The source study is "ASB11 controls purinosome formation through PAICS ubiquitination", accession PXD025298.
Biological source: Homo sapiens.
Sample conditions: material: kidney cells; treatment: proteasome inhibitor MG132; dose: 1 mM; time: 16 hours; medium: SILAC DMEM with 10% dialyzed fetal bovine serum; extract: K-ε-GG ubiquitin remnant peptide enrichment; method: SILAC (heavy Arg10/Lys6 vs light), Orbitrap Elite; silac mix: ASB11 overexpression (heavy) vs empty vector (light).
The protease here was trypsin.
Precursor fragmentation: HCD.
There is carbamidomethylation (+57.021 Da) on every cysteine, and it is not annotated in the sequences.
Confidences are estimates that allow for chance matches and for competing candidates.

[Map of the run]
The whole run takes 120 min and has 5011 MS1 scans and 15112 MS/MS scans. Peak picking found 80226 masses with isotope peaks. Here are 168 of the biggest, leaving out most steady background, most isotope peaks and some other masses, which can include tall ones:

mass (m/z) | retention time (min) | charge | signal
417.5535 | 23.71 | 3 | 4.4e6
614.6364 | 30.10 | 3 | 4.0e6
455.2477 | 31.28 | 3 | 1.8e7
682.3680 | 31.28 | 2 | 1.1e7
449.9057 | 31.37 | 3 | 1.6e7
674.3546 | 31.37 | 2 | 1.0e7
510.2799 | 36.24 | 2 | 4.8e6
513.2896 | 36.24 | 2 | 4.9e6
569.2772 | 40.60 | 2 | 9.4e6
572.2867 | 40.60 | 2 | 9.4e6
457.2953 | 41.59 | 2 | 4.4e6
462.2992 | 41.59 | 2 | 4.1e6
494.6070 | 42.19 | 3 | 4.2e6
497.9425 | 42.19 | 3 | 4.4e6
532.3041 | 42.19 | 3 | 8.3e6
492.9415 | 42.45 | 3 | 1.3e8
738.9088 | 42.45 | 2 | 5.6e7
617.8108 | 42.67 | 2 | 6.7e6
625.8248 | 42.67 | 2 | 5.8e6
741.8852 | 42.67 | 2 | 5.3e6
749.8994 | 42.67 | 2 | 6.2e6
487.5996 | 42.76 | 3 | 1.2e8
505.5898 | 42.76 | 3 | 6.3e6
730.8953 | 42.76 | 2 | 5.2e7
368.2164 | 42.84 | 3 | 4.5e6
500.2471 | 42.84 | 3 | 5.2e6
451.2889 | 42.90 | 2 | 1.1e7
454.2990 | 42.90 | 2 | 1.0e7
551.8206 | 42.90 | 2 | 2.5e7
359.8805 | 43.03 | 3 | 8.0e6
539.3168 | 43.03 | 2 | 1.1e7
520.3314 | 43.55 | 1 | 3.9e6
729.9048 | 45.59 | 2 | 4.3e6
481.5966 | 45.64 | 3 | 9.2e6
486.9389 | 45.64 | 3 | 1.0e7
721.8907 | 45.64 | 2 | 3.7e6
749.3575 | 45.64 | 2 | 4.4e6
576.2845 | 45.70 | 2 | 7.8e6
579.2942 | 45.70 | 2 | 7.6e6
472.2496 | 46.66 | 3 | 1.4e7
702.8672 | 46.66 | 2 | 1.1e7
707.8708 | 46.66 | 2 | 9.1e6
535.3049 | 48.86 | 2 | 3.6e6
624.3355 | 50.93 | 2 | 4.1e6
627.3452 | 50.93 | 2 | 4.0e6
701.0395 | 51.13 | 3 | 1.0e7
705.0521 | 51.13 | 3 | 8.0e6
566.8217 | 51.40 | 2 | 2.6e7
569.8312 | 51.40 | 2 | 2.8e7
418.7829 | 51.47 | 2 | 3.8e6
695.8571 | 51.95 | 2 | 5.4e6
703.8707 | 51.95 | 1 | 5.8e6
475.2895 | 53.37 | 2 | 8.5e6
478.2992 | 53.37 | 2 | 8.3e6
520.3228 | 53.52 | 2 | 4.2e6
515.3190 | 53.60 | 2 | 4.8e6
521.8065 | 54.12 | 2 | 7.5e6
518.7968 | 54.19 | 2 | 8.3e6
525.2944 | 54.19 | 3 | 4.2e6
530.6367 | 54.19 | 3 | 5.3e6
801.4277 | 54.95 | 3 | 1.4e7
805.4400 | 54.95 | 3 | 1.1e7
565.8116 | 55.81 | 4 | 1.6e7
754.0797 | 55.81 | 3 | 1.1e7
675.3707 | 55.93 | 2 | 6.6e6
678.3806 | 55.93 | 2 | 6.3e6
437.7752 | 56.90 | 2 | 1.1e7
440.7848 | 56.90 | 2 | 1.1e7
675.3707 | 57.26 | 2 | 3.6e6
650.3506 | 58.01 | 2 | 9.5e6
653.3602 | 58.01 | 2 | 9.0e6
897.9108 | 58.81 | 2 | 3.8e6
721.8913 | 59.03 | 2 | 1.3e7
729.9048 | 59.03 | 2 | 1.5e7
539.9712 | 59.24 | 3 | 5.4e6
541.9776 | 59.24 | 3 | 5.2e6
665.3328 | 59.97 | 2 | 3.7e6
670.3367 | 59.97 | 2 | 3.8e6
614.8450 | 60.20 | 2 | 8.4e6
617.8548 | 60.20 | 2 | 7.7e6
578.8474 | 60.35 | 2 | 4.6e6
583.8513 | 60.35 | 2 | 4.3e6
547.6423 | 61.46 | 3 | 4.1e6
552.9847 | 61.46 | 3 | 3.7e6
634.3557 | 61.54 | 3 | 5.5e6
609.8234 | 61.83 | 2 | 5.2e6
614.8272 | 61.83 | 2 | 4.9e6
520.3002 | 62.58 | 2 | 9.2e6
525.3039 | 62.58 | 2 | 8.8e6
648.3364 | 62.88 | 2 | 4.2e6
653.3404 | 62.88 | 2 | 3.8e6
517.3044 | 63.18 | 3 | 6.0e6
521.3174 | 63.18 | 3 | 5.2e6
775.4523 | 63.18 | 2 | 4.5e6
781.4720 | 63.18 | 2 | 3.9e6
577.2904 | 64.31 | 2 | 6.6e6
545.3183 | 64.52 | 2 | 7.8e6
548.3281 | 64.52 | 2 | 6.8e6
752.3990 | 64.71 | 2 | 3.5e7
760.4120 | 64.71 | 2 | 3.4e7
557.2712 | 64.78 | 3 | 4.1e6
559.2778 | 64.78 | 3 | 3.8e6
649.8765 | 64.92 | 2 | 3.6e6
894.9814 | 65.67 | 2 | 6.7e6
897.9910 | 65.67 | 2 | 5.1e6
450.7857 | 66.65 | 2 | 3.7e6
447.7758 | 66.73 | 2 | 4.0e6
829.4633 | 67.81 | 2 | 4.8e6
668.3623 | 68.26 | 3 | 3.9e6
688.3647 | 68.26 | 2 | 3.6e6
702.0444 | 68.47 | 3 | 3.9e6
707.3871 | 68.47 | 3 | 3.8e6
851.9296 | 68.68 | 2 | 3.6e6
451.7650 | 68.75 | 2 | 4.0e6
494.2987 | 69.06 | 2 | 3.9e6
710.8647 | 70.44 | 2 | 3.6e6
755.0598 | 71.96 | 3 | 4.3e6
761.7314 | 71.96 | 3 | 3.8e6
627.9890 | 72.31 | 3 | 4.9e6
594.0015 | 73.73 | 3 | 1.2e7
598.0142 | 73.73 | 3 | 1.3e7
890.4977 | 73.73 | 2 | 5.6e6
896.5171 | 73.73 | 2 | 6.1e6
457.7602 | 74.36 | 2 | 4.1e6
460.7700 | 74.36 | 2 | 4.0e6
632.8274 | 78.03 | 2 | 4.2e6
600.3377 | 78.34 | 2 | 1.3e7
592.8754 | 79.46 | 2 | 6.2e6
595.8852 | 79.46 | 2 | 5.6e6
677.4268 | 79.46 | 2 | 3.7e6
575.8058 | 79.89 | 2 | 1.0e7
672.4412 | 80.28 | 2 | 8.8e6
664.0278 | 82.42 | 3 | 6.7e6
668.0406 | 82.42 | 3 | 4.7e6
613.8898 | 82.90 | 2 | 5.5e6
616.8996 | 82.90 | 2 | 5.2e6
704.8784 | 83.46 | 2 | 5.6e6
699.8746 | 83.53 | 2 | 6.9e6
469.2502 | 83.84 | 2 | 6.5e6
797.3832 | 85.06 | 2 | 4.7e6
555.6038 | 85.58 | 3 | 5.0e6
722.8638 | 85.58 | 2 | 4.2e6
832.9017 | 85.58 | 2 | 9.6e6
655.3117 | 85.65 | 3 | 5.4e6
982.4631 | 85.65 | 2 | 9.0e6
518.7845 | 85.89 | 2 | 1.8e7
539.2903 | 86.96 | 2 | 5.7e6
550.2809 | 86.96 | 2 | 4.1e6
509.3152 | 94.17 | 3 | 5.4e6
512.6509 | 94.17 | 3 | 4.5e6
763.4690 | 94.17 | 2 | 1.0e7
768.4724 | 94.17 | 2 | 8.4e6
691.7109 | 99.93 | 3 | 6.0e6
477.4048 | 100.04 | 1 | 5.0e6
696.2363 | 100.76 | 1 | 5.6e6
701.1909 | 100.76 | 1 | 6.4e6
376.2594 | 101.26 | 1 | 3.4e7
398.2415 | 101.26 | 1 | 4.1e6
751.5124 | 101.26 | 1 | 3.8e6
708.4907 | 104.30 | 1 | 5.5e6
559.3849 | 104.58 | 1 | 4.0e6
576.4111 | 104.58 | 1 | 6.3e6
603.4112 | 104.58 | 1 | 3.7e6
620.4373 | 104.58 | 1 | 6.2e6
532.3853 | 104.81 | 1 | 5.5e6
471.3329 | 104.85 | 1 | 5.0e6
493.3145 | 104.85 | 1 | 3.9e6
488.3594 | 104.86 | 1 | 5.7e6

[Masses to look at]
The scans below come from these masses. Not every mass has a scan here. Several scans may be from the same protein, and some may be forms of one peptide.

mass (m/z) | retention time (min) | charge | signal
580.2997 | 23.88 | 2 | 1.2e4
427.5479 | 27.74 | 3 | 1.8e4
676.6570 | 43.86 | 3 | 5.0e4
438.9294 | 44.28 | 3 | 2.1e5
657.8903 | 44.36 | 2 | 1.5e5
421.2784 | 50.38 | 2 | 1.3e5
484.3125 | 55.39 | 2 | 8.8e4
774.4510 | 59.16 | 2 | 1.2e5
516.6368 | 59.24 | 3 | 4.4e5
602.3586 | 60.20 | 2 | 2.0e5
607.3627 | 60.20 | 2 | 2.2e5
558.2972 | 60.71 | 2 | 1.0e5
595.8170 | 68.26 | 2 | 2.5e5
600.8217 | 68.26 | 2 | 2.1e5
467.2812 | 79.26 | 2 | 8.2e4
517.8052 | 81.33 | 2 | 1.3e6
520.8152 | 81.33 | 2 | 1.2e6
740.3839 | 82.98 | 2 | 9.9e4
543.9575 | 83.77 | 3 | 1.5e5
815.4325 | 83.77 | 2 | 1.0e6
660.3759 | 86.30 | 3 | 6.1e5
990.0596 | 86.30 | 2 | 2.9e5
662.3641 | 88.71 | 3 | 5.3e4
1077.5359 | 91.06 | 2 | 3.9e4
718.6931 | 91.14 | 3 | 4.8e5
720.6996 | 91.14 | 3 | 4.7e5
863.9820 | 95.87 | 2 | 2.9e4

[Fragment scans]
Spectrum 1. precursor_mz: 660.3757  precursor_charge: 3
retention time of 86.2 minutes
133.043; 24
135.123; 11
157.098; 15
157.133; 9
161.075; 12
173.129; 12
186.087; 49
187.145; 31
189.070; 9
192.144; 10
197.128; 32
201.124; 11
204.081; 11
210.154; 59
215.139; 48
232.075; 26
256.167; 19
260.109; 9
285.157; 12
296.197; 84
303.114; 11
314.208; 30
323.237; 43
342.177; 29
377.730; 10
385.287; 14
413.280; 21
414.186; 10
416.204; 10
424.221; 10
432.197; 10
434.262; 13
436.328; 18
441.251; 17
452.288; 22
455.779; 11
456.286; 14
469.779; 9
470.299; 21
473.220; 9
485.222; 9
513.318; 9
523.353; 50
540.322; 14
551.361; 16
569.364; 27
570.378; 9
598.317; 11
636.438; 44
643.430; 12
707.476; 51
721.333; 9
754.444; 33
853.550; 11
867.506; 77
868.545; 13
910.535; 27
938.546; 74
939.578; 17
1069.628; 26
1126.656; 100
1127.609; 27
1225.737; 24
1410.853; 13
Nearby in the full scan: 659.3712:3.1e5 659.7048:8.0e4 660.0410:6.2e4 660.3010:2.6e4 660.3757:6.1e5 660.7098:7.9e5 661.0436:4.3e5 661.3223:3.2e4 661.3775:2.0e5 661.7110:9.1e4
Fragment assignments: Imm-C(cam) at 133.043; y1-H2O at 135.123; internal-VG at 157.098; internal-GM-CO at 161.075; internal-TV-CO at 173.129; internal-GQ at 186.087; a2 at 187.145; internal-GM at 189.070; y2-H2O at 192.144; b2-H2O at 197.128; internal-TV at 201.124; internal-AC-CO at 204.081; y2 at 210.154; b2 at 215.139; internal-AC at 232.075; internal-VVG at 256.167; internal-GMA at 260.109; internal-VGQ at 285.157; b3-H2O at 296.197; internal-ACA at 303.114; b3 at 314.208; y3 at 323.237; internal-GVGQ at 342.177; a4 at 385.287; b4 at 413.280; internal-CAIS at 432.197; y8++ at 434.262; y4 at 436.328; b5-H2O at 452.288; y9++ at 469.779; b5 at 470.299; y5 at 523.353; b6-H2O at 551.361; b6 at 569.364; y6 at 636.438; y7 at 707.476; b8 at 754.444; y8 at 867.506; b10 at 910.535; y9 at 938.546
Potential peptides: {"ITVVGVGQVGMACAISILGK(+6.02)": "99%"}

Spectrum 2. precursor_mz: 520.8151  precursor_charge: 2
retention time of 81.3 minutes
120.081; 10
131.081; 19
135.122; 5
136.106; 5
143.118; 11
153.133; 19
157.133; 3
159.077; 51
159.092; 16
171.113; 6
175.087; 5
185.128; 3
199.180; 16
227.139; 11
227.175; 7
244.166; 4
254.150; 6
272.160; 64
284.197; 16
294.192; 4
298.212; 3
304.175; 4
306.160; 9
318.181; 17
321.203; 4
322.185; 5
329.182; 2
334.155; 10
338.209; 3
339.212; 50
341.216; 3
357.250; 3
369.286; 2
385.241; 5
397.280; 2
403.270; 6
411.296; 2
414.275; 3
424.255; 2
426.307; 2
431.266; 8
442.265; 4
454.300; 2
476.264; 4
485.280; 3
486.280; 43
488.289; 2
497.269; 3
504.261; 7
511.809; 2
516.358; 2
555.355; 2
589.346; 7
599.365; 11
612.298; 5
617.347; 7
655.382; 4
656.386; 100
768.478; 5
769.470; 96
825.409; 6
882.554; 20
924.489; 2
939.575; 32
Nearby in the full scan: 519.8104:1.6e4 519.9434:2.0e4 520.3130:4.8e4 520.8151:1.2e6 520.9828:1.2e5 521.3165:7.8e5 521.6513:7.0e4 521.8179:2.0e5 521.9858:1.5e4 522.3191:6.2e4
Fragment assignments: Imm-F at 120.081; a2 at 131.081; y1-H2O at 135.122; y1-NH3 at 136.106; internal-GL-CO at 143.118; y1 at 153.133; b2 at 159.077; Imm-W at 159.092; internal-GL at 171.113; internal-LL-CO at 199.180; internal-LL at 227.175; a3 at 244.166; b3-H2O at 254.150; b3 at 272.160; internal-GLL at 284.197; internal-FW-CO at 306.160; internal-GIF at 318.181; y2-H2O at 321.203; y2-NH3 at 322.185; internal-FW at 334.155; y2 at 339.212; internal-GLLG at 341.216; a4 at 357.250; b4 at 385.241; internal-LLGI at 397.280; a5 at 414.275; b5-H2O at 424.255; internal-LGIF at 431.266; b5 at 442.265; y3 at 486.280; internal-GIFW at 504.261; precursor-H2O++ at 511.809; b6 at 555.355; y4 at 599.365; y5 at 656.386; y6 at 769.470; y7 at 882.554; y8 at 939.575
Potential peptides: {"TGLLGIFWK(+6.02)": "99%"}

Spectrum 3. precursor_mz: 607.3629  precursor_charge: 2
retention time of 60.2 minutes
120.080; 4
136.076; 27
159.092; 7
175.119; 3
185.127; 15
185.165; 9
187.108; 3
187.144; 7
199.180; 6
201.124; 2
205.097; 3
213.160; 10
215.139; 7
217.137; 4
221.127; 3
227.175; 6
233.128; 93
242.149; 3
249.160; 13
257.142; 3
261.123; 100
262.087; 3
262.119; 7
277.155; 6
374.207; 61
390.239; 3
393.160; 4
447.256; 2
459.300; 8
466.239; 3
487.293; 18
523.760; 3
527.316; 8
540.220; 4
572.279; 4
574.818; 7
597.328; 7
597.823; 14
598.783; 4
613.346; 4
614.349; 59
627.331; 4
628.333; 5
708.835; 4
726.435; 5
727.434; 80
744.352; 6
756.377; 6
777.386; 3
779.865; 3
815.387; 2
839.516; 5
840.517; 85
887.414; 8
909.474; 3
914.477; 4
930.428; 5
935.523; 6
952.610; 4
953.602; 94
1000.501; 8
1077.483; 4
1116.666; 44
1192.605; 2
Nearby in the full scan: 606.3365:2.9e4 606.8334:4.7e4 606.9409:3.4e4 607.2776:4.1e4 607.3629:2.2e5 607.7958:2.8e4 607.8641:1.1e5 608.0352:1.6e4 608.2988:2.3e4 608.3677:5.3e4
Fragment assignments: Imm-Y at 136.076; y1 at 185.127; internal-LL-CO at 199.180; internal-IS at 201.124; internal-LL at 227.175; a2 at 233.128; internal-QI at 242.149; internal-YL-CO at 249.160; b2 at 261.123; internal-YL at 277.155; b3 at 374.207; internal-YLL at 390.239; a4 at 459.300; b4 at 487.293; y4 at 527.316; y5-NH3 at 597.328; y5 at 614.349; y6 at 727.434; y7 at 840.517; y8 at 953.602; y9 at 1116.666
Potential peptides: {"PYLLISTQIR(+10.01)": "99%"}

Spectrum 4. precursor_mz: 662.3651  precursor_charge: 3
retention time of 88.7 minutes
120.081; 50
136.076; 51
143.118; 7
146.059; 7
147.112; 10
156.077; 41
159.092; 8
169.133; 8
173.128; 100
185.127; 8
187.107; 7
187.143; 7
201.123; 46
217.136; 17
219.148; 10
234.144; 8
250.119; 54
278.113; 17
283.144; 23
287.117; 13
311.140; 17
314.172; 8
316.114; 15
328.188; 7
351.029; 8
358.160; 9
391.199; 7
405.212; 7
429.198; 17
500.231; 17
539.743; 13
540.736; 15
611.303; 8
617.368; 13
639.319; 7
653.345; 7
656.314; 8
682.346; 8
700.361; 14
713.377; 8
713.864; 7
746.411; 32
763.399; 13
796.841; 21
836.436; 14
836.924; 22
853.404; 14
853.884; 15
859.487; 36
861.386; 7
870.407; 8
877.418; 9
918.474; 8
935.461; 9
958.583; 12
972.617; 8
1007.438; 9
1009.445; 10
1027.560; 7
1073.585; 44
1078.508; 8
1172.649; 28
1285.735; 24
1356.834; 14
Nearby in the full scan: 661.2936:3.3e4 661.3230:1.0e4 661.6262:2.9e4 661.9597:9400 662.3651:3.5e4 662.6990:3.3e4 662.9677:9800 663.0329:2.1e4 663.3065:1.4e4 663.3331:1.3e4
Fragment assignments: y1 at 147.112; a2 at 173.128; b2 at 201.123; internal-ELA at 314.172; internal-ADE at 316.114; internal-LVD at 328.188; internal-DEL at 358.160; internal-LADE at 429.198; b6-H2O at 611.303; y4 at 617.368; b7-H2O at 682.346; b7 at 700.361; y5 at 746.411; y6 at 859.487; y7 at 958.583; b10 at 1027.560; y8 at 1073.585; y9 at 1172.649; y10 at 1285.735
Potential peptides: {"SLADELALVDVLEDK(+114.04)LK": "95%"}

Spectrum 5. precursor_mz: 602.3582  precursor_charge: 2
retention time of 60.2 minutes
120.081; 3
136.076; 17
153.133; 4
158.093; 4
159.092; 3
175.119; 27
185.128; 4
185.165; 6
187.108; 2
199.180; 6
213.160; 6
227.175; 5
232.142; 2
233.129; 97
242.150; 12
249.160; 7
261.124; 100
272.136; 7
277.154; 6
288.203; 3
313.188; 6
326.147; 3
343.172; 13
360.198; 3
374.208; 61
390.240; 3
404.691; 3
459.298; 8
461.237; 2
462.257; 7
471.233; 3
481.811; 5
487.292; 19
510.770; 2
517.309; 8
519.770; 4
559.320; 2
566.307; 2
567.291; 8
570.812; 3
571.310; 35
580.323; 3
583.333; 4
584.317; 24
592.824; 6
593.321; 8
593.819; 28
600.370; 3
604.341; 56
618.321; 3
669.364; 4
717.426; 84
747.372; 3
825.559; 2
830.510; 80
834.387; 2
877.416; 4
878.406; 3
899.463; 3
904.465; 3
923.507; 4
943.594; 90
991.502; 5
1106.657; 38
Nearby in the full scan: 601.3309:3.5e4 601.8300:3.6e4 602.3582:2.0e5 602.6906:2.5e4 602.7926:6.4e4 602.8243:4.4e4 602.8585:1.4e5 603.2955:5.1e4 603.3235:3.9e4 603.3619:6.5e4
Compared with scan 3, the neutral mass is about 10.01 Da lighter. The peaks in common include scan 3's b2, b3 and b4. Moved by the same mass: scan 3's y1 to 175.119, y4 to 517.309, y5 to 604.341, y6 to 717.426, y7 to 830.510.
Fragment assignments: Imm-Y at 136.076; y1-NH3 at 158.093; y1 at 175.119; internal-LL-CO at 199.180; internal-LL at 227.175; a2 at 233.129; internal-QI at 242.150; internal-YL-CO at 249.160; b2 at 261.124; internal-YL at 277.154; y2 at 288.203; b3 at 374.208; internal-YLL at 390.240; a4 at 459.298; b4 at 487.292; y4 at 517.309; b5 at 600.370; y5 at 604.341; y6 at 717.426; y7 at 830.510; y8 at 943.594; y9 at 1106.657
Potential peptides: {"PYLLISTQIR": "99%"}

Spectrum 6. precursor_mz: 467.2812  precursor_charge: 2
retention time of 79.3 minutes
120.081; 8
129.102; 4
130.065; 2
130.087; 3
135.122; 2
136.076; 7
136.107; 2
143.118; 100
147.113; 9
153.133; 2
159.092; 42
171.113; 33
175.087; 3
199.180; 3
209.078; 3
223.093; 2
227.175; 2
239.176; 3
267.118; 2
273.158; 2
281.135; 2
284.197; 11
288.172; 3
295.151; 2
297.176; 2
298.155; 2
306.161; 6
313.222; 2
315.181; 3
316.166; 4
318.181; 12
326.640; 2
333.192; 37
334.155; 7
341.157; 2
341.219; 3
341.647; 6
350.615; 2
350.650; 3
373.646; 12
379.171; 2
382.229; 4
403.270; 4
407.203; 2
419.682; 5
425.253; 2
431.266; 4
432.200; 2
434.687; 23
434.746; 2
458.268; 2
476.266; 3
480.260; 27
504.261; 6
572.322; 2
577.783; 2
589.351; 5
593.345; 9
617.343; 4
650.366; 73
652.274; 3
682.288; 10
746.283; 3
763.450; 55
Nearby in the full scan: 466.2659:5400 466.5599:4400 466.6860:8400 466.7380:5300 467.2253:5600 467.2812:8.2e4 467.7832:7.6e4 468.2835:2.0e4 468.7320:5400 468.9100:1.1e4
Fragment assignments: Imm-F at 120.081; y1-H2O at 129.102; y1-NH3 at 130.087; a2 at 143.118; y1 at 147.113; Imm-W at 159.092; b2 at 171.113; internal-LL-CO at 199.180; internal-LL at 227.175; b3 at 284.197; y4++ at 297.176; internal-FW-CO at 306.161; a4 at 313.222; y2-H2O at 315.181; y2-NH3 at 316.166; internal-GIF at 318.181; y2 at 333.192; internal-FW at 334.155; b4 at 341.219; y6++ at 382.229; internal-LGIF at 431.266; y3 at 480.260; internal-GIFW at 504.261; y4 at 593.345; y5 at 650.366; y6 at 763.450
Potential peptides: {"GLLGIFWK": "99%"}

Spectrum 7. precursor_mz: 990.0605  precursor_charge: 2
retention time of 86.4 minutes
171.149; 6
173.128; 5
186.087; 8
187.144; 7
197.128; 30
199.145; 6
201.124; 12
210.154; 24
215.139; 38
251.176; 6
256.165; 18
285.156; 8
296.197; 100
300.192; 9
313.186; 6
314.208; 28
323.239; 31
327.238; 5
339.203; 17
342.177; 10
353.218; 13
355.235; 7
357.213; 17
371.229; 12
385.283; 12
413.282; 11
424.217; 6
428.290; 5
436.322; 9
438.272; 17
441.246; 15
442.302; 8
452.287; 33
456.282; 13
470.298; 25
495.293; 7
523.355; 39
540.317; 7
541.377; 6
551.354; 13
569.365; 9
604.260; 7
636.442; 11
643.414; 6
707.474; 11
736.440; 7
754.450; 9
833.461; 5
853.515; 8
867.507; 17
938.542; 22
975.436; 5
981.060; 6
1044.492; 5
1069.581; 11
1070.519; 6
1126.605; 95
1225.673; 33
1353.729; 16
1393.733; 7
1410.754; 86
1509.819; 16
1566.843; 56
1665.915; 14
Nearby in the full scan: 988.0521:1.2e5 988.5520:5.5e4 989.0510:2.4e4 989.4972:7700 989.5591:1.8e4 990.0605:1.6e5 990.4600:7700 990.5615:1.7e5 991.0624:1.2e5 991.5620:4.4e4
Same neutral mass as scan 1, in a different charge state and at about the same time. The peaks in common include that scan's y2, y3, y4, y5, y6, y7, y8 and y9.
Fragment assignments: internal-VV-CO at 171.149; internal-TV-CO at 173.128; internal-GQ at 186.087; a2 at 187.144; b2-H2O at 197.128; internal-VV at 199.145; internal-TV at 201.124; y2 at 210.154; b2 at 215.139; internal-VVG at 256.165; internal-VGQ at 285.156; b3-H2O at 296.197; internal-TVV at 300.192; internal-VGVG at 313.186; b3 at 314.208; y3 at 323.239; internal-GVGQ at 342.177; internal-VVGV at 355.235; internal-TVVG at 357.213; internal-SILG at 371.229; y4 at 436.322; a5 at 442.302; b5-H2O at 452.287; b5 at 470.298; y5 at 523.355; a6 at 541.377; b6-H2O at 551.354; b6 at 569.365; y6 at 636.442; y7 at 707.474; b8-H2O at 736.440; b8 at 754.450; y17++ at 833.461; b9 at 853.515; y8 at 867.507; y9 at 938.542; precursor-H2O++ at 981.060; y10 at 1069.581; y11 at 1126.605; y12 at 1225.673; y13 at 1353.729; y14-NH3 at 1393.733; y14 at 1410.754; y15 at 1509.819; y16 at 1566.843; y17 at 1665.915
Potential peptides: {"ITVVGVGQVGMACAISILGK(+6.02)": "99%"}

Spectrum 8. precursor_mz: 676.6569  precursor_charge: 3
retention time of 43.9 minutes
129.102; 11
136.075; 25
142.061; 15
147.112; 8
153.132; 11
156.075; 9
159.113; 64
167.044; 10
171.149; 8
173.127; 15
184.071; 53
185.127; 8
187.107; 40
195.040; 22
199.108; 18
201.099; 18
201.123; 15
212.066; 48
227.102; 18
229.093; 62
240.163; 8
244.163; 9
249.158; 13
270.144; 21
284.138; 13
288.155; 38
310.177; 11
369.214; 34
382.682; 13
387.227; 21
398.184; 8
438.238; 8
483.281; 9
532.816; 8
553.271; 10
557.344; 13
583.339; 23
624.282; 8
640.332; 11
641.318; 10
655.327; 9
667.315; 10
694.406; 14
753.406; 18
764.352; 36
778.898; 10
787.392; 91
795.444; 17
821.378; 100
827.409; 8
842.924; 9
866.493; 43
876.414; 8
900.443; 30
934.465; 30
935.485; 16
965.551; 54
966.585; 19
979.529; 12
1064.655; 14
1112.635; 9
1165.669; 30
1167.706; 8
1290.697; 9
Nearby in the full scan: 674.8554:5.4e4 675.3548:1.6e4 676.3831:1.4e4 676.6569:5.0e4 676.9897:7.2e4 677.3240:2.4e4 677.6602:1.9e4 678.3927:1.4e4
Fragment assignments: y1-H2O at 129.102; Imm-Y at 136.075; y1 at 147.112; a2 at 201.099; b2-NH3 at 212.066; b2 at 229.093; y2 at 310.177; y6++ at 382.682; internal-PWN at 398.184; y3 at 438.238; y4 at 553.271; internal-PEPWN at 624.282; y5 at 667.315; internal-PWNK(+114.04)L at 753.406; y6 at 764.352; y12++ at 787.392; y7 at 821.378; y13-H2O++ at 842.924; y14++ at 900.443; y8 at 934.465
Potential peptides: {"NNPEPWNK(+114.04)LGPNDQYK": "99%"}

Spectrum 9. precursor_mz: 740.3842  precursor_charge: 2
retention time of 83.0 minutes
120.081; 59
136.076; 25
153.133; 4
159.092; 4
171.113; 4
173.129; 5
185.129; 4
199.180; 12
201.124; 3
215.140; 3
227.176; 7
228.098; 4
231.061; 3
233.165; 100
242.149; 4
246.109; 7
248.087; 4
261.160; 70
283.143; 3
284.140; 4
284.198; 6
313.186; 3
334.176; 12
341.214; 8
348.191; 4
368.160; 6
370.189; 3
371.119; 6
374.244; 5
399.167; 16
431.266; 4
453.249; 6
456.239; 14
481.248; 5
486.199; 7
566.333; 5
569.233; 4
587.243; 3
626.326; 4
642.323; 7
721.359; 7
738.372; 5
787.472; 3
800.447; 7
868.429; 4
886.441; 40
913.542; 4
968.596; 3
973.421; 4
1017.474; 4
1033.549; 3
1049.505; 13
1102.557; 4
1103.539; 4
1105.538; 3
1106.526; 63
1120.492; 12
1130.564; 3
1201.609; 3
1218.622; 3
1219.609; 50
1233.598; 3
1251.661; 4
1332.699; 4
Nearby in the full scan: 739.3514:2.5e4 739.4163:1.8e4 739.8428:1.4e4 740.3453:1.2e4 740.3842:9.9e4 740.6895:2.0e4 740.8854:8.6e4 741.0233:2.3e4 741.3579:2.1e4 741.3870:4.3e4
Fragment assignments: Imm-F at 120.081; Imm-Y at 136.076; y1 at 153.133; Imm-W at 159.092; internal-LG at 171.113; internal-LL-CO at 199.180; internal-LL at 227.176; a2 at 233.165; b2 at 261.160; internal-PW at 284.140; internal-LLG at 284.198; internal-LGY at 334.176; y3 at 341.214; internal-GYF at 368.160; y6++ at 370.189; b3 at 374.244; internal-PWD at 399.167; b4 at 431.266; y4 at 456.239; internal-LGYF at 481.248; internal-PWDS at 486.199; internal-PWDST at 587.243; y5 at 642.323; y6-H2O at 721.359; y7-H2O at 868.429; y7 at 886.441; y8 at 1049.505; y9 at 1106.526; y10-H2O at 1201.609; y10 at 1219.609; y11 at 1332.699
Potential peptides: {"FLLGYFPWDSTK(+6.02)": "99%"}

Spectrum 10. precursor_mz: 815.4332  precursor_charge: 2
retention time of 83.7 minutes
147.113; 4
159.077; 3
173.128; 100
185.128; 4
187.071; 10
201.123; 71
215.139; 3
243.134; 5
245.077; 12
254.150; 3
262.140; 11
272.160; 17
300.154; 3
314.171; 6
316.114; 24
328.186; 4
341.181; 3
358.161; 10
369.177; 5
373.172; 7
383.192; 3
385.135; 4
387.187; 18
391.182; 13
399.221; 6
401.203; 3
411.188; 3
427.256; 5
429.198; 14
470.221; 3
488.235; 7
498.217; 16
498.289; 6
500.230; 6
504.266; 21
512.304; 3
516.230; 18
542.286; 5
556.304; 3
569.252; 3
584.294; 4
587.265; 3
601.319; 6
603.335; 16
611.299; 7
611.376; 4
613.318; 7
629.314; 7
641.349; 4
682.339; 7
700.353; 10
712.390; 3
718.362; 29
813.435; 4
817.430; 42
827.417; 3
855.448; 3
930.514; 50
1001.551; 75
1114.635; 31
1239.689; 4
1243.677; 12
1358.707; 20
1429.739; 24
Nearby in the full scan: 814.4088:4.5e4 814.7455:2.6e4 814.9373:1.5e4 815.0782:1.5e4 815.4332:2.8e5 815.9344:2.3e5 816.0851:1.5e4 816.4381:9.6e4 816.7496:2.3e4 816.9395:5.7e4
Compared with scan 4, the neutral mass is about 355.22 Da lighter. Recurring here: that scan's b2, b7 and y1. Moved by the same mass: that scan's y4 to 262.140 (y2 here), y5 to 391.182 (y3 here), y6 to 504.266 (y4 here), y8 to 718.362 (y6 here), y9 to 817.430 (y7 here).
Fragment assignments: y1 at 147.113; internal-AD-CO at 159.077; a2 at 173.128; internal-LA at 185.128; internal-AD at 187.071; b2 at 201.123; internal-EL-CO at 215.139; internal-EL at 243.134; internal-DE at 245.077; b3-H2O at 254.150; y2 at 262.140; b3 at 272.160; internal-LAD at 300.154; internal-ELA at 314.171; internal-ADE at 316.114; internal-LVD at 328.186; internal-DEL at 358.161; b4-H2O at 369.177; y3-H2O at 373.172; b4 at 387.187; y3 at 391.182; internal-ALVD at 399.221; internal-ELAL at 427.256; internal-LADE at 429.198; a5 at 488.235; b5-H2O at 498.217; y4 at 504.266; b5 at 516.230; a6 at 601.319; y5 at 603.335; b6-H2O at 611.299; b6 at 629.314; b7-H2O at 682.339; b7 at 700.353; y6 at 718.362; b8 at 813.435; y7 at 817.430; y8 at 930.514; y9 at 1001.551; y10 at 1114.635; b12 at 1239.689; y11 at 1243.677; y12 at 1358.707; y13 at 1429.739
Potential peptides: {"SLADELALVDVLEDK": "99%"}

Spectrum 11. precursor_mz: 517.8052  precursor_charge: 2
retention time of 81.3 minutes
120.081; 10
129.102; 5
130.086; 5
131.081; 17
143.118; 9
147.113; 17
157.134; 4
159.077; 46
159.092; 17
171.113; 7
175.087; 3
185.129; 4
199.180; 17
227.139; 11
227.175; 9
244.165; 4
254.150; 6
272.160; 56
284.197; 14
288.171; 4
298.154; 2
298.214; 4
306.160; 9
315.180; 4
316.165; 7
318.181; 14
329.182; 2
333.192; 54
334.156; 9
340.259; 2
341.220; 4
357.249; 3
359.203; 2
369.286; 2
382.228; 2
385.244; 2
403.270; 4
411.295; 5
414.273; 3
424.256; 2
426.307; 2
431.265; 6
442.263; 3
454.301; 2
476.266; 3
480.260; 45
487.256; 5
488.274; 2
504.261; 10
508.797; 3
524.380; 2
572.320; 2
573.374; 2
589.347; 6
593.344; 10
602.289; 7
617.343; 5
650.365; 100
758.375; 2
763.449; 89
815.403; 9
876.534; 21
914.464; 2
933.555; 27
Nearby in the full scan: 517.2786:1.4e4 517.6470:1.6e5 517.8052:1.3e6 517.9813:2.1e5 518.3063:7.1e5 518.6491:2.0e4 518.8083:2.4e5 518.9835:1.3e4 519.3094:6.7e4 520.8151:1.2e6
Compared with scan 2, the neutral mass is about 6.02 Da lighter. Recurring here: scan 2's b2, b3, b4 and b5. Moved by the same mass: that scan's y1 to 147.113, y2 to 333.192, y3 to 480.260, y4 to 593.344, y5 to 650.365.
Fragment assignments: Imm-F at 120.081; y1-H2O at 129.102; y1-NH3 at 130.086; a2 at 131.081; internal-GL-CO at 143.118; y1 at 147.113; b2 at 159.077; Imm-W at 159.092; internal-GL at 171.113; internal-LL-CO at 199.180; internal-LL at 227.175; a3 at 244.165; b3-H2O at 254.150; b3 at 272.160; internal-GLL at 284.197; internal-FW-CO at 306.160; y2-H2O at 315.180; y2-NH3 at 316.165; internal-GIF at 318.181; y2 at 333.192; internal-FW at 334.156; internal-GLLG at 341.220; a4 at 357.249; y6++ at 382.228; b4 at 385.244; a5 at 414.273; b5-H2O at 424.256; internal-LGIF at 431.265; b5 at 442.263; y3 at 480.260; internal-GIFW at 504.261; precursor-H2O++ at 508.797; y4 at 593.344; y5 at 650.365; y6 at 763.449; y7 at 876.534; y8 at 933.555
Potential peptides: {"TGLLGIFWK": "99%"}
Probably mixed in: ALLLLLVGGVDQSPR/3 at m/z 517.65, with b2 at 185.129; b3 at 298.214; y3 at 359.203; b4 at 411.295; y4 at 487.256; b5 at 524.380; y5 at 602.289; y7 at 758.375; y8 at 815.403; y9 at 914.464

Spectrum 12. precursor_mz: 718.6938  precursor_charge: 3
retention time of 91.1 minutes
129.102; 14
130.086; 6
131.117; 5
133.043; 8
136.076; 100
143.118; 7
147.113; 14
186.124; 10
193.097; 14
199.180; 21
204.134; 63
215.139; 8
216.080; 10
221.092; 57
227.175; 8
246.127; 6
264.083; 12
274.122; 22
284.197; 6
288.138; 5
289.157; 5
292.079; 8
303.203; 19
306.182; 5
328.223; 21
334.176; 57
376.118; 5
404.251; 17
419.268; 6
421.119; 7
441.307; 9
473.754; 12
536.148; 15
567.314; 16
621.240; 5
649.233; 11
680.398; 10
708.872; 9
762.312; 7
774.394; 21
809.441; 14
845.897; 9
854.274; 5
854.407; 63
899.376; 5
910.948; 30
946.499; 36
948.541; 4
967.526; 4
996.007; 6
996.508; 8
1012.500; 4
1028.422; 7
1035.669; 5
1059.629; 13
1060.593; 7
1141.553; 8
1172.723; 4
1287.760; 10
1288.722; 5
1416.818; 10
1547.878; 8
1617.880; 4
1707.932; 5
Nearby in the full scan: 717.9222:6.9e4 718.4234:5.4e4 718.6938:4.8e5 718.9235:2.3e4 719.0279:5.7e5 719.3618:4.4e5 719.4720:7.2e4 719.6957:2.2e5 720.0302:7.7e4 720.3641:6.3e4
Fragment assignments: y1-H2O at 129.102; y1-NH3 at 130.086; Imm-C(cam) at 133.043; Imm-Y at 136.076; y1 at 147.113; y2-H2O at 186.124; a2 at 193.097; internal-II-CO at 199.180; y2 at 204.134; b2 at 221.092; internal-II at 227.175; internal-IC-CO at 246.127; internal-CM-CO at 264.083; internal-IC at 274.122; internal-GII at 284.197; internal-CM at 292.079; y3 at 303.203; a3 at 306.182; b3 at 334.176; internal-MED at 376.118; y4 at 404.251; internal-CME at 421.119; y8++ at 473.754; internal-CMED at 536.148; y5 at 567.314; y6 at 680.398; y12++ at 708.872; y13++ at 774.394; y7 at 809.441; y14-NH3++ at 845.897; y14++ at 854.407; y15++ at 910.948; y8 at 946.499; y17++ at 996.007; y17++ isotope at 996.508
Potential peptides: {"YGIICMEDLIHEIYTVGK": "99%"}

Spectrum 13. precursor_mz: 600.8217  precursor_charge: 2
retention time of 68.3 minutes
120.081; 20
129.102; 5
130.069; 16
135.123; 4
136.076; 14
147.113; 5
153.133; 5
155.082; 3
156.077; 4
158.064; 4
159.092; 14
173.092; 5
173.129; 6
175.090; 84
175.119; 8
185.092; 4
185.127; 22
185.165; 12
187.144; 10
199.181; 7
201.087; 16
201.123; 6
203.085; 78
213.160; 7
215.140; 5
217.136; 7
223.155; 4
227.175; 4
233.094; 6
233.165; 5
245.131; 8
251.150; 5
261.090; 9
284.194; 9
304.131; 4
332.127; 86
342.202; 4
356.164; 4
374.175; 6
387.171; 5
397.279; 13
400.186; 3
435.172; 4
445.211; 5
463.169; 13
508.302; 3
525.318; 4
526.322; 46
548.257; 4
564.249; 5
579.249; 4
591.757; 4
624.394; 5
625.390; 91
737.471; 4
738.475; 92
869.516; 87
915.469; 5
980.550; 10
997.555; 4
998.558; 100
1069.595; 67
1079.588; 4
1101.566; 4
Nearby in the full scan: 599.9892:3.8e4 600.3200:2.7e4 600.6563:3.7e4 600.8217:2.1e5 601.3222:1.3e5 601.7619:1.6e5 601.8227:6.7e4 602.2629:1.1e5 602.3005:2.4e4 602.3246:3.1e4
Fragment assignments: internal-AE-CO at 173.092; a2 at 175.090; y1 at 185.127; internal-LV-CO at 185.165; internal-AE at 201.087; b2 at 203.085; internal-LV at 213.160; internal-ML-CO at 217.136; internal-EM-CO at 233.094; internal-ML at 245.131; internal-EM at 261.090; y2 at 284.194; a3 at 304.131; b3 at 332.127; internal-LVE at 342.202; internal-EML-H2O at 356.164; internal-EML at 374.175; y3 at 397.279; a4 at 435.172; internal-AEML at 445.211; b4 at 463.169; y4 at 526.322; y5 at 625.390; y6 at 738.475; y7 at 869.516; y8-H2O at 980.550; y8 at 998.558; y9 at 1069.595
Potential peptides: {"MAEMLVELVR(+10.01)": "99%"}

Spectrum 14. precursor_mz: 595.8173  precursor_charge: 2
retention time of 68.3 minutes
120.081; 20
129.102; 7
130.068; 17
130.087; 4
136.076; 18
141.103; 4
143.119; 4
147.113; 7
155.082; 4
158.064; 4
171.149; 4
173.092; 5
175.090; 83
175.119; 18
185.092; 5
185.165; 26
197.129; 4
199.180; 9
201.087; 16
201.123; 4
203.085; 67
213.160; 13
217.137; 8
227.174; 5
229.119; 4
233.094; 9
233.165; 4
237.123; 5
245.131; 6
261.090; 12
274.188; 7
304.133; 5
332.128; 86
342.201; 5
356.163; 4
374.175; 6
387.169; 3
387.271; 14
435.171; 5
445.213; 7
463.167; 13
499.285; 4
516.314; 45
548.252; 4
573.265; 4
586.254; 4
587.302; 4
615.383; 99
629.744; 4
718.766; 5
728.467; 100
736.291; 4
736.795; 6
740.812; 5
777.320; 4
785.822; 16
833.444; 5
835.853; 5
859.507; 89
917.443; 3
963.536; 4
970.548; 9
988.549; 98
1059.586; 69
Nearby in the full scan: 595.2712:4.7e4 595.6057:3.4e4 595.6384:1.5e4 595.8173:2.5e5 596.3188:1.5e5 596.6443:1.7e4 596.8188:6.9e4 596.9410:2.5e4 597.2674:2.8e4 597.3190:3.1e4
Relative to scan 13, this peptide measures about 10.01 Da lighter. Recurring here: scan 13's b2, b3 and b4. Moved by the same mass: that scan's y1 to 175.119, y2 to 274.188, y3 to 387.271, y4 to 516.314, y5 to 615.383.
Fragment assignments: internal-AE-CO at 173.092; a2 at 175.090; y1 at 175.119; internal-LV-CO at 185.165; internal-AE at 201.087; internal-VE-CO at 201.123; b2 at 203.085; internal-LV at 213.160; internal-ML-CO at 217.137; internal-VE at 229.119; internal-EM-CO at 233.094; internal-ML at 245.131; internal-EM at 261.090; y2 at 274.188; a3 at 304.133; b3 at 332.128; internal-LVE at 342.201; internal-EML-H2O at 356.163; internal-EML at 374.175; y3 at 387.271; a4 at 435.171; internal-AEML at 445.213; b4 at 463.167; y4-NH3 at 499.285; y4 at 516.314; precursor-NH3++ at 587.302; y5 at 615.383; y6 at 728.467; y7 at 859.507; b8 at 917.443; y8-H2O at 970.548; y8 at 988.549; y9 at 1059.586
Potential peptides: {"MAEMLVELVR": "99%"}

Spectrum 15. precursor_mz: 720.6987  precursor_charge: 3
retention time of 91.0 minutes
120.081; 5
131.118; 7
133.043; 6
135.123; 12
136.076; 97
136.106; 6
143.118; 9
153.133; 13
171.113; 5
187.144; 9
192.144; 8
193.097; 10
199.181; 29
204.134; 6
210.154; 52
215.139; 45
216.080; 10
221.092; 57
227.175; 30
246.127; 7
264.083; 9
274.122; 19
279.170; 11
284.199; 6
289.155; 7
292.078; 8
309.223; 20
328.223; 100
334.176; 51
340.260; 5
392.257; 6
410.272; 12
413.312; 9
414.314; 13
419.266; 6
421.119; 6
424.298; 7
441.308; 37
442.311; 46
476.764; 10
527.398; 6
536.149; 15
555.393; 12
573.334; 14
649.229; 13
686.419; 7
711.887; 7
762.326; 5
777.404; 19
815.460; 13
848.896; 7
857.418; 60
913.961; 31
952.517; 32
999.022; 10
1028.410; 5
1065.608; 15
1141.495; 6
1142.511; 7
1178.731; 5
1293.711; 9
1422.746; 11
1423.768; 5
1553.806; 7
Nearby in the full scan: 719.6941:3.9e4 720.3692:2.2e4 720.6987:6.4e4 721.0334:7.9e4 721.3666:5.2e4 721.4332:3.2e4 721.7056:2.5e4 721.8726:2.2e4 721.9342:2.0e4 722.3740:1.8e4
Relative to scan 12, the neutral mass is about 6.01 Da heavier. Recurring here: scan 12's b2 and b3. Shifted by that mass: scan 12's y1 to 153.133, y2 to 210.154, y3 to 309.223, y4 to 410.272, y5 to 573.334.
Fragment assignments: Imm-C(cam) at 133.043; y1-H2O at 135.123; Imm-Y at 136.076; y1-NH3 at 136.106; internal-GI-CO at 143.118; y1 at 153.133; internal-GI at 171.113; y2-H2O at 192.144; a2 at 193.097; internal-II-CO at 199.181; y2 at 210.154; b2 at 221.092; internal-II at 227.175; internal-IC-CO at 246.127; internal-CM-CO at 264.083; internal-IC at 274.122; internal-GII at 284.199; internal-CM at 292.078; y3 at 309.223; b3 at 334.176; y4-H2O at 392.257; y4 at 410.272; internal-CME at 421.119; y8++ at 476.764; internal-CMED at 536.149; y5 at 573.334; y6 at 686.419; y12++ at 711.887; y13++ at 777.404; y7 at 815.460; y14++ at 857.418; y15++ at 913.961; y8 at 952.517; y17++ at 999.022; y9 at 1065.608; y11 at 1293.711; y12 at 1422.746; y12 isotope at 1423.768; y13 at 1553.806
Potential peptides: {"YGIICMEDLIHEIYTVGK(+6.02)": "99%"}

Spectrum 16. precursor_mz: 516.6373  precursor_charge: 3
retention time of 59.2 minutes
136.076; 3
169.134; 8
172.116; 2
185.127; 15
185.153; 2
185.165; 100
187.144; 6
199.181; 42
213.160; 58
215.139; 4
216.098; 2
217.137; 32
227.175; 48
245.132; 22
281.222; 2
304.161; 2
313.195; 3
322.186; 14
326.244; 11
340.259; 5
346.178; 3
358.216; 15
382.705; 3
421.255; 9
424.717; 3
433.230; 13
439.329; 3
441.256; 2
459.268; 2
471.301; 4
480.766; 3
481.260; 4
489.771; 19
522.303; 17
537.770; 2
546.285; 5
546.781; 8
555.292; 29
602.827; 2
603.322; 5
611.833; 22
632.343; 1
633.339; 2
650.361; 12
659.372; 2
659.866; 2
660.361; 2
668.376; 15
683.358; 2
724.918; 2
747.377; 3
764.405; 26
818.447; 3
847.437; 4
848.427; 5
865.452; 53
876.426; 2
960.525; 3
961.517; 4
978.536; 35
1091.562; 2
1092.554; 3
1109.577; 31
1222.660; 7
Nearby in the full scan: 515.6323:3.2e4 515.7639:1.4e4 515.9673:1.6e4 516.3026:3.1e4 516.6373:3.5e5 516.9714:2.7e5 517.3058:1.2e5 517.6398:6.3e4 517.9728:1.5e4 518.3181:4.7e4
Fragment assignments: y1 at 185.127; a2 at 185.165; internal-LT-CO at 187.144; internal-II-CO at 199.181; b2 at 213.160; internal-LT at 215.139; internal-TN at 216.098; internal-LM-CO at 217.137; internal-II at 227.175; internal-LM at 245.132; y2 at 322.186; b3 at 326.244; internal-IIL at 340.259; internal-MLT at 346.178; internal-ILM at 358.216; y6++ at 382.705; y3 at 421.255; y7-NH3++ at 424.717; y7++ at 433.230; b4 at 439.329; internal-LMLT at 459.268; internal-IILM at 471.301; y8-H2O++ at 480.766; y8-NH3++ at 481.260; y8++ at 489.771; y4 at 522.303; y9-H2O++ at 546.285; y9-NH3++ at 546.781; y9++ at 555.292; y10-H2O++ at 602.827; y10-NH3++ at 603.322; y10++ at 611.833; y5-NH3 at 633.339; y5 at 650.361; y11-H2O++ at 659.372; y11-NH3++ at 659.866; y11-NH3++ isotope at 660.361; y11++ at 668.376; y12++ at 724.918; y6-NH3 at 747.377; y6 at 764.405; y7-H2O at 847.437; y7-NH3 at 848.427; y7 at 865.452; y8-H2O at 960.525; y8-NH3 at 961.517; y8 at 978.536; y9-H2O at 1091.562; y9-NH3 at 1092.554; y9 at 1109.577; y10 at 1222.660
Potential peptides: {"VIILMLTNQTVHR(+10.01)": "99%"}

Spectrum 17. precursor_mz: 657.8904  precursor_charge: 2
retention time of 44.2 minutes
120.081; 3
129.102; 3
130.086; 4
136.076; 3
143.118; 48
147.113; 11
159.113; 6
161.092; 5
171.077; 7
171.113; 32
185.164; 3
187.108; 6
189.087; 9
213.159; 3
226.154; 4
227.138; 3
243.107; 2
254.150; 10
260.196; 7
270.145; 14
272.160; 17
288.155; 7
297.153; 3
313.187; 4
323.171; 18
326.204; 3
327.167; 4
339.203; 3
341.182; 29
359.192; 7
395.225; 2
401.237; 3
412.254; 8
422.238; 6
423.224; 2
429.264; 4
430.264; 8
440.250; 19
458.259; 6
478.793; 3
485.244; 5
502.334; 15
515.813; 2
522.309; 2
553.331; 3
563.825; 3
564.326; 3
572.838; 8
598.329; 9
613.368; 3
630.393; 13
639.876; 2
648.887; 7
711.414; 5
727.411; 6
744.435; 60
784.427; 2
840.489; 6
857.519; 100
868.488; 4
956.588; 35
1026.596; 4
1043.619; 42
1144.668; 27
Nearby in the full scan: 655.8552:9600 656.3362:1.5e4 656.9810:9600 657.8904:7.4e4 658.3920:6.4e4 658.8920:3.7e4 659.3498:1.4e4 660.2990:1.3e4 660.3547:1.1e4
Fragment assignments: y1-H2O at 129.102; y1-NH3 at 130.086; a2 at 143.118; y1 at 147.113; internal-SV-CO at 159.113; internal-TS-CO at 161.092; internal-TS-H2O at 171.077; b2 at 171.113; internal-VI-CO at 185.164; internal-SV at 187.108; internal-TS at 189.087; internal-VI at 213.159; internal-NQ at 243.107; b3-H2O at 254.150; y2 at 260.196; internal-TSV-H2O at 270.145; b3 at 272.160; internal-TSV at 288.155; b4-H2O at 341.182; b4 at 359.192; internal-LTSV at 401.237; y6++ at 429.264; a5 at 430.264; b5-H2O at 440.250; b5 at 458.259; y7++ at 478.793; internal-NQK(+114.04) at 485.244; y3 at 502.334; y8++ at 522.309; b6-H2O at 553.331; y9-NH3++ at 564.326; y9++ at 572.838; internal-INQK(+114.04) at 598.329; y4-NH3 at 613.368; y4 at 630.393; precursor-H2O++ at 648.887; y5-NH3 at 727.411; y5 at 744.435; y6-NH3 at 840.489; y6 at 857.519; y7 at 956.588; y8-NH3 at 1026.596; y8 at 1043.619; y9 at 1144.668
Potential peptides: {"GLTSVINQK(+114.04)LK": "99%"}

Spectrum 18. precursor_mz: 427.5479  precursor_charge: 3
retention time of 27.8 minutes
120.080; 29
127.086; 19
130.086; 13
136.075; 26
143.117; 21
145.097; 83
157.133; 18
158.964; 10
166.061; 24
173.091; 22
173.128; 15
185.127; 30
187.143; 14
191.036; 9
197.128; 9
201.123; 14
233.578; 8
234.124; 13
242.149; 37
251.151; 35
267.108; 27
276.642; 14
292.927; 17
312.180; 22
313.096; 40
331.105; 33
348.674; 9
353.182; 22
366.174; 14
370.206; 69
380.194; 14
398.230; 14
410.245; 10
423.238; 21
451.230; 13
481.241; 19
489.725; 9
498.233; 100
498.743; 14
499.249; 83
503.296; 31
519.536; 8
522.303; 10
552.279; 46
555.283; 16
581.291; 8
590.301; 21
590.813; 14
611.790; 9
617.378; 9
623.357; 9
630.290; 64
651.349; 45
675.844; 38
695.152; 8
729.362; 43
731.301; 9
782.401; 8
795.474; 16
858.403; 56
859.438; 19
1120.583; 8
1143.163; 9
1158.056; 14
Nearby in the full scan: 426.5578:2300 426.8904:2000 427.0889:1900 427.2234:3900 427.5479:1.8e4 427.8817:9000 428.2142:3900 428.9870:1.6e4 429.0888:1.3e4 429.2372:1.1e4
Fragment assignments: a2 at 145.097; b2 at 173.091; y1 at 185.127; y2 at 242.149; internal-IH at 251.151; internal-HE at 267.108; b5++ at 276.642; y3-NH3 at 353.182; internal-HEV at 366.174; y3 at 370.206; internal-IHE at 380.194; b4 at 423.238; internal-AIHE at 451.230; y4-H2O at 481.241; y8-NH3++ at 489.725; y8++ at 498.233; y8++ isotope at 498.743; y4 at 499.249; b5 at 552.279; y10-H2O++ at 581.291; y10++ at 590.301; y10++ isotope at 590.813; a6 at 623.357; y5 at 630.290; b6 at 651.349; y6 at 729.362; y7 at 858.403
Potential peptides: {"TAIHEVMEQGR(+10.01)": "99%"}

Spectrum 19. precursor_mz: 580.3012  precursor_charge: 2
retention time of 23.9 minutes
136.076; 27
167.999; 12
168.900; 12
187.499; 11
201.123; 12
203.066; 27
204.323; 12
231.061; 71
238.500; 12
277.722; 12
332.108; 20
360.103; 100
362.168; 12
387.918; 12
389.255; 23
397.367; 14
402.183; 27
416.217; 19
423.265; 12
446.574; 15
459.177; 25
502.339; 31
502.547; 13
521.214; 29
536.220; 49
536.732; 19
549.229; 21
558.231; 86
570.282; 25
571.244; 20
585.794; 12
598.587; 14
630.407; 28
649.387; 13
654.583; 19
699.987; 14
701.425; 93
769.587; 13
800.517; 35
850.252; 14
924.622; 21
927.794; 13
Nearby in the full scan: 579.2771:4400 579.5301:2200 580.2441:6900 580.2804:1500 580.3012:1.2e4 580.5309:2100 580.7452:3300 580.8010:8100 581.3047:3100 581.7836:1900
Fragment assignments: a2 at 203.066; b2 at 231.061; a3 at 332.108; b3 at 360.103; y2 at 389.255; b4 at 459.177; y3 at 502.339; y4 at 630.407; y5 at 701.425; y6 at 800.517
Potential peptides: {"DDEVAQLKK(+114.04)": "65%", "DDEVAQLK(+114.04)K": "30%"}

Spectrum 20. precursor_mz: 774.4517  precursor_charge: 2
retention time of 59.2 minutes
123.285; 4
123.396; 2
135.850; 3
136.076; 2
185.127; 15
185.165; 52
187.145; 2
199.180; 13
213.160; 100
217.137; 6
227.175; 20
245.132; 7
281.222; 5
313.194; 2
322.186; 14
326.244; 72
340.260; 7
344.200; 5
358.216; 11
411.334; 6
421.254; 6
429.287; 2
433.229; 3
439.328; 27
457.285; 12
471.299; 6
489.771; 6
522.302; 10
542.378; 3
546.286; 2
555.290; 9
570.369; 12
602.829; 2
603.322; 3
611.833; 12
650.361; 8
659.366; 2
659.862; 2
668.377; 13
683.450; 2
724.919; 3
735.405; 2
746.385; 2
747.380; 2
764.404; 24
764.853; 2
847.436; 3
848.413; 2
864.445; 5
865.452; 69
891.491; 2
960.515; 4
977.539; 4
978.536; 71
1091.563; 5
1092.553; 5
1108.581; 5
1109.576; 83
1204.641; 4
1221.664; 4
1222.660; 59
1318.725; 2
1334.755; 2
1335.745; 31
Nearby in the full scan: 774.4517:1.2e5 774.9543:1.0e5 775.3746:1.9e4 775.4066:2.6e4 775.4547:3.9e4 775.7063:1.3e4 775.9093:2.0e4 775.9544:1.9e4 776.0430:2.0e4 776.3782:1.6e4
Same neutral mass as scan 16, at another charge and at about the same time. The peaks in common include that scan's y8, y8++, y9, y9++, y10, y10++, y11++ and y12++.
Fragment assignments: y1 at 185.127; a2 at 185.165; internal-II-CO at 199.180; b2 at 213.160; internal-LM-CO at 217.137; internal-II at 227.175; internal-LM at 245.132; y2 at 322.186; b3 at 326.244; internal-IIL at 340.260; internal-ILM at 358.216; a4 at 411.334; y3 at 421.254; y7++ at 433.229; b4 at 439.328; internal-IILM at 471.299; y8++ at 489.771; y4 at 522.302; a5 at 542.378; y9-H2O++ at 546.286; y9++ at 555.290; b5 at 570.369; y10-H2O++ at 602.829; y10-NH3++ at 603.322; y10++ at 611.833; y5 at 650.361; y11-H2O++ at 659.366; y11-NH3++ at 659.862; y11++ at 668.377; b6 at 683.450; y12++ at 724.919; y6-NH3 at 747.380; y6 at 764.404; y7-H2O at 847.436; y7 at 865.452; y8 at 978.536; y9-H2O at 1091.563; y9-NH3 at 1092.553; y9 at 1109.576; y10-H2O at 1204.641; y10 at 1222.660; y11-NH3 at 1318.725; y11 at 1335.745
Potential peptides: {"VIILMLTNQTVHR(+10.01)": "99%"}

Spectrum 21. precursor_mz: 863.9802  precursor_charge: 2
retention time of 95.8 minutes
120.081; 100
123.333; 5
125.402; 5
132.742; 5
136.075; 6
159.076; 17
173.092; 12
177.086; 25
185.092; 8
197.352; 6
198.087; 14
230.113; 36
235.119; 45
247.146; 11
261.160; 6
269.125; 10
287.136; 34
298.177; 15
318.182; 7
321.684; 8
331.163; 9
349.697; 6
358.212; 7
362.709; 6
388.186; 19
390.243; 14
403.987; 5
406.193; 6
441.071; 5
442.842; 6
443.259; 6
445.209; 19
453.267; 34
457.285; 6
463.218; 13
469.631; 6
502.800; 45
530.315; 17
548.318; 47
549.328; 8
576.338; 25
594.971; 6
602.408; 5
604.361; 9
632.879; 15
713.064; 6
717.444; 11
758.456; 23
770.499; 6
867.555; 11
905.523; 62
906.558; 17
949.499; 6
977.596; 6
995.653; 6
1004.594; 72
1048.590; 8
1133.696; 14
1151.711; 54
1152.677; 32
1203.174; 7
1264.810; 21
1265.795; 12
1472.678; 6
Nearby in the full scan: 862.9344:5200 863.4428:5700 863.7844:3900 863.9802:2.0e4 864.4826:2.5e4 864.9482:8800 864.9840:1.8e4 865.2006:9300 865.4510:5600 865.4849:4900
Fragment assignments: Imm-F at 120.081; y2-H2O at 159.076; internal-AT at 173.092; y2 at 177.086; internal-PS at 185.092; y3-H2O at 230.113; b2 at 235.119; internal-FV at 247.146; internal-LF at 261.160; y4-H2O at 287.136; internal-PSL at 298.177; internal-FIG at 318.182; internal-TGAT at 331.163; internal-PLF at 358.212; y5-H2O at 388.186; y5 at 406.193; y6-H2O at 445.209; b8++ at 453.267; internal-PLFV at 457.285; y6 at 463.218; b9++ at 502.800; b5-H2O at 530.315; b5 at 548.318; b5 isotope at 549.328; b10++ at 576.338; b11++ at 632.879; b7 at 758.456; b8 at 905.523; b9 at 1004.594
Potential peptides: {"HPSLIPLFVFIGTGATG": "99%"}

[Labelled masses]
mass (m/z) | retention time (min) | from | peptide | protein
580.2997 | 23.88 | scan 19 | DDEVAQLKK(+114.04) (site uncertain) | LDHB
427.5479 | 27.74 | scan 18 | TAIHEVMEQGR(+10.01) | MCM3
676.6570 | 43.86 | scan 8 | NNPEPWNK(+114.04)LGPNDQYK | NDUFA4
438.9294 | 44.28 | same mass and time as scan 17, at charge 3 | GLTSVINQK(+114.04)LK | LDHB
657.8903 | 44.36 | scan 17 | GLTSVINQK(+114.04)LK | LDHB
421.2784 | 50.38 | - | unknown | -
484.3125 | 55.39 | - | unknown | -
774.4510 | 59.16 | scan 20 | VIILMLTNQTVHR(+10.01) | NUP160
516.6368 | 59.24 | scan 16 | VIILMLTNQTVHR(+10.01) | NUP160
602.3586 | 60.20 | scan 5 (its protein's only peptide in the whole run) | PYLLISTQIR | GCHFR (rests on one peptide)
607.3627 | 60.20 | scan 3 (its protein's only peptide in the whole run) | PYLLISTQIR(+10.01) | GCHFR (rests on one peptide)
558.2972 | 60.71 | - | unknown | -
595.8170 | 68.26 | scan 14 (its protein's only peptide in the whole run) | MAEMLVELVR | MRFAP1 (rests on one peptide)
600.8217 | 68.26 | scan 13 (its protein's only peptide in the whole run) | MAEMLVELVR(+10.01) | MRFAP1 (rests on one peptide)
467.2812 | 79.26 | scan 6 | GLLGIFWK | TMEM167A
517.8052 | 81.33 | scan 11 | TGLLGIFWK | TMEM167A
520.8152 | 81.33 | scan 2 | TGLLGIFWK(+6.02) | TMEM167A
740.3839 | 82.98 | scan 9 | FLLGYFPWDSTK(+6.02) | TBC1D15
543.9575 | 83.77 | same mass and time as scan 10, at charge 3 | SLADELALVDVLEDK | LDHB
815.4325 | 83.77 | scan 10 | SLADELALVDVLEDK | LDHB
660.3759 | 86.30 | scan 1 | ITVVGVGQVGMACAISILGK(+6.02) | LDHB
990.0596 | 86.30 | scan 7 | ITVVGVGQVGMACAISILGK(+6.02) | LDHB
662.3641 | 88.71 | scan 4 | SLADELALVDVLEDK(+114.04)LK | LDHB
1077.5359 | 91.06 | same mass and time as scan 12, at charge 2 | YGIICMEDLIHEIYTVGK | RPL7
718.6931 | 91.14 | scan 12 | YGIICMEDLIHEIYTVGK | RPL7
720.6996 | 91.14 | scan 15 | YGIICMEDLIHEIYTVGK(+6.02) | RPL7
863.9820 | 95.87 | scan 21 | HPSLIPLFVFIGTGATG | NDUFA4

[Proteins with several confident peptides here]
- Scans 1, 4, 7, 10, 17 and 19: 5 peptides of L-lactate dehydrogenase B chain (LDHB, P07195). These scans cover residues 24-60 and 300-319 of its 334 residues.
- Scans 2, 6 and 11: 2 peptides of Protein kish-A (TMEM167A, Q8TBQ9). These scans cover residues 37-45 of its 72 residues.
- Scans 8 and 21: 2 peptides of Cytochrome c oxidase subunit NDUFA4 (NDUFA4, O00483). These scans cover residues 12-28 and 48-63 of its 81 residues.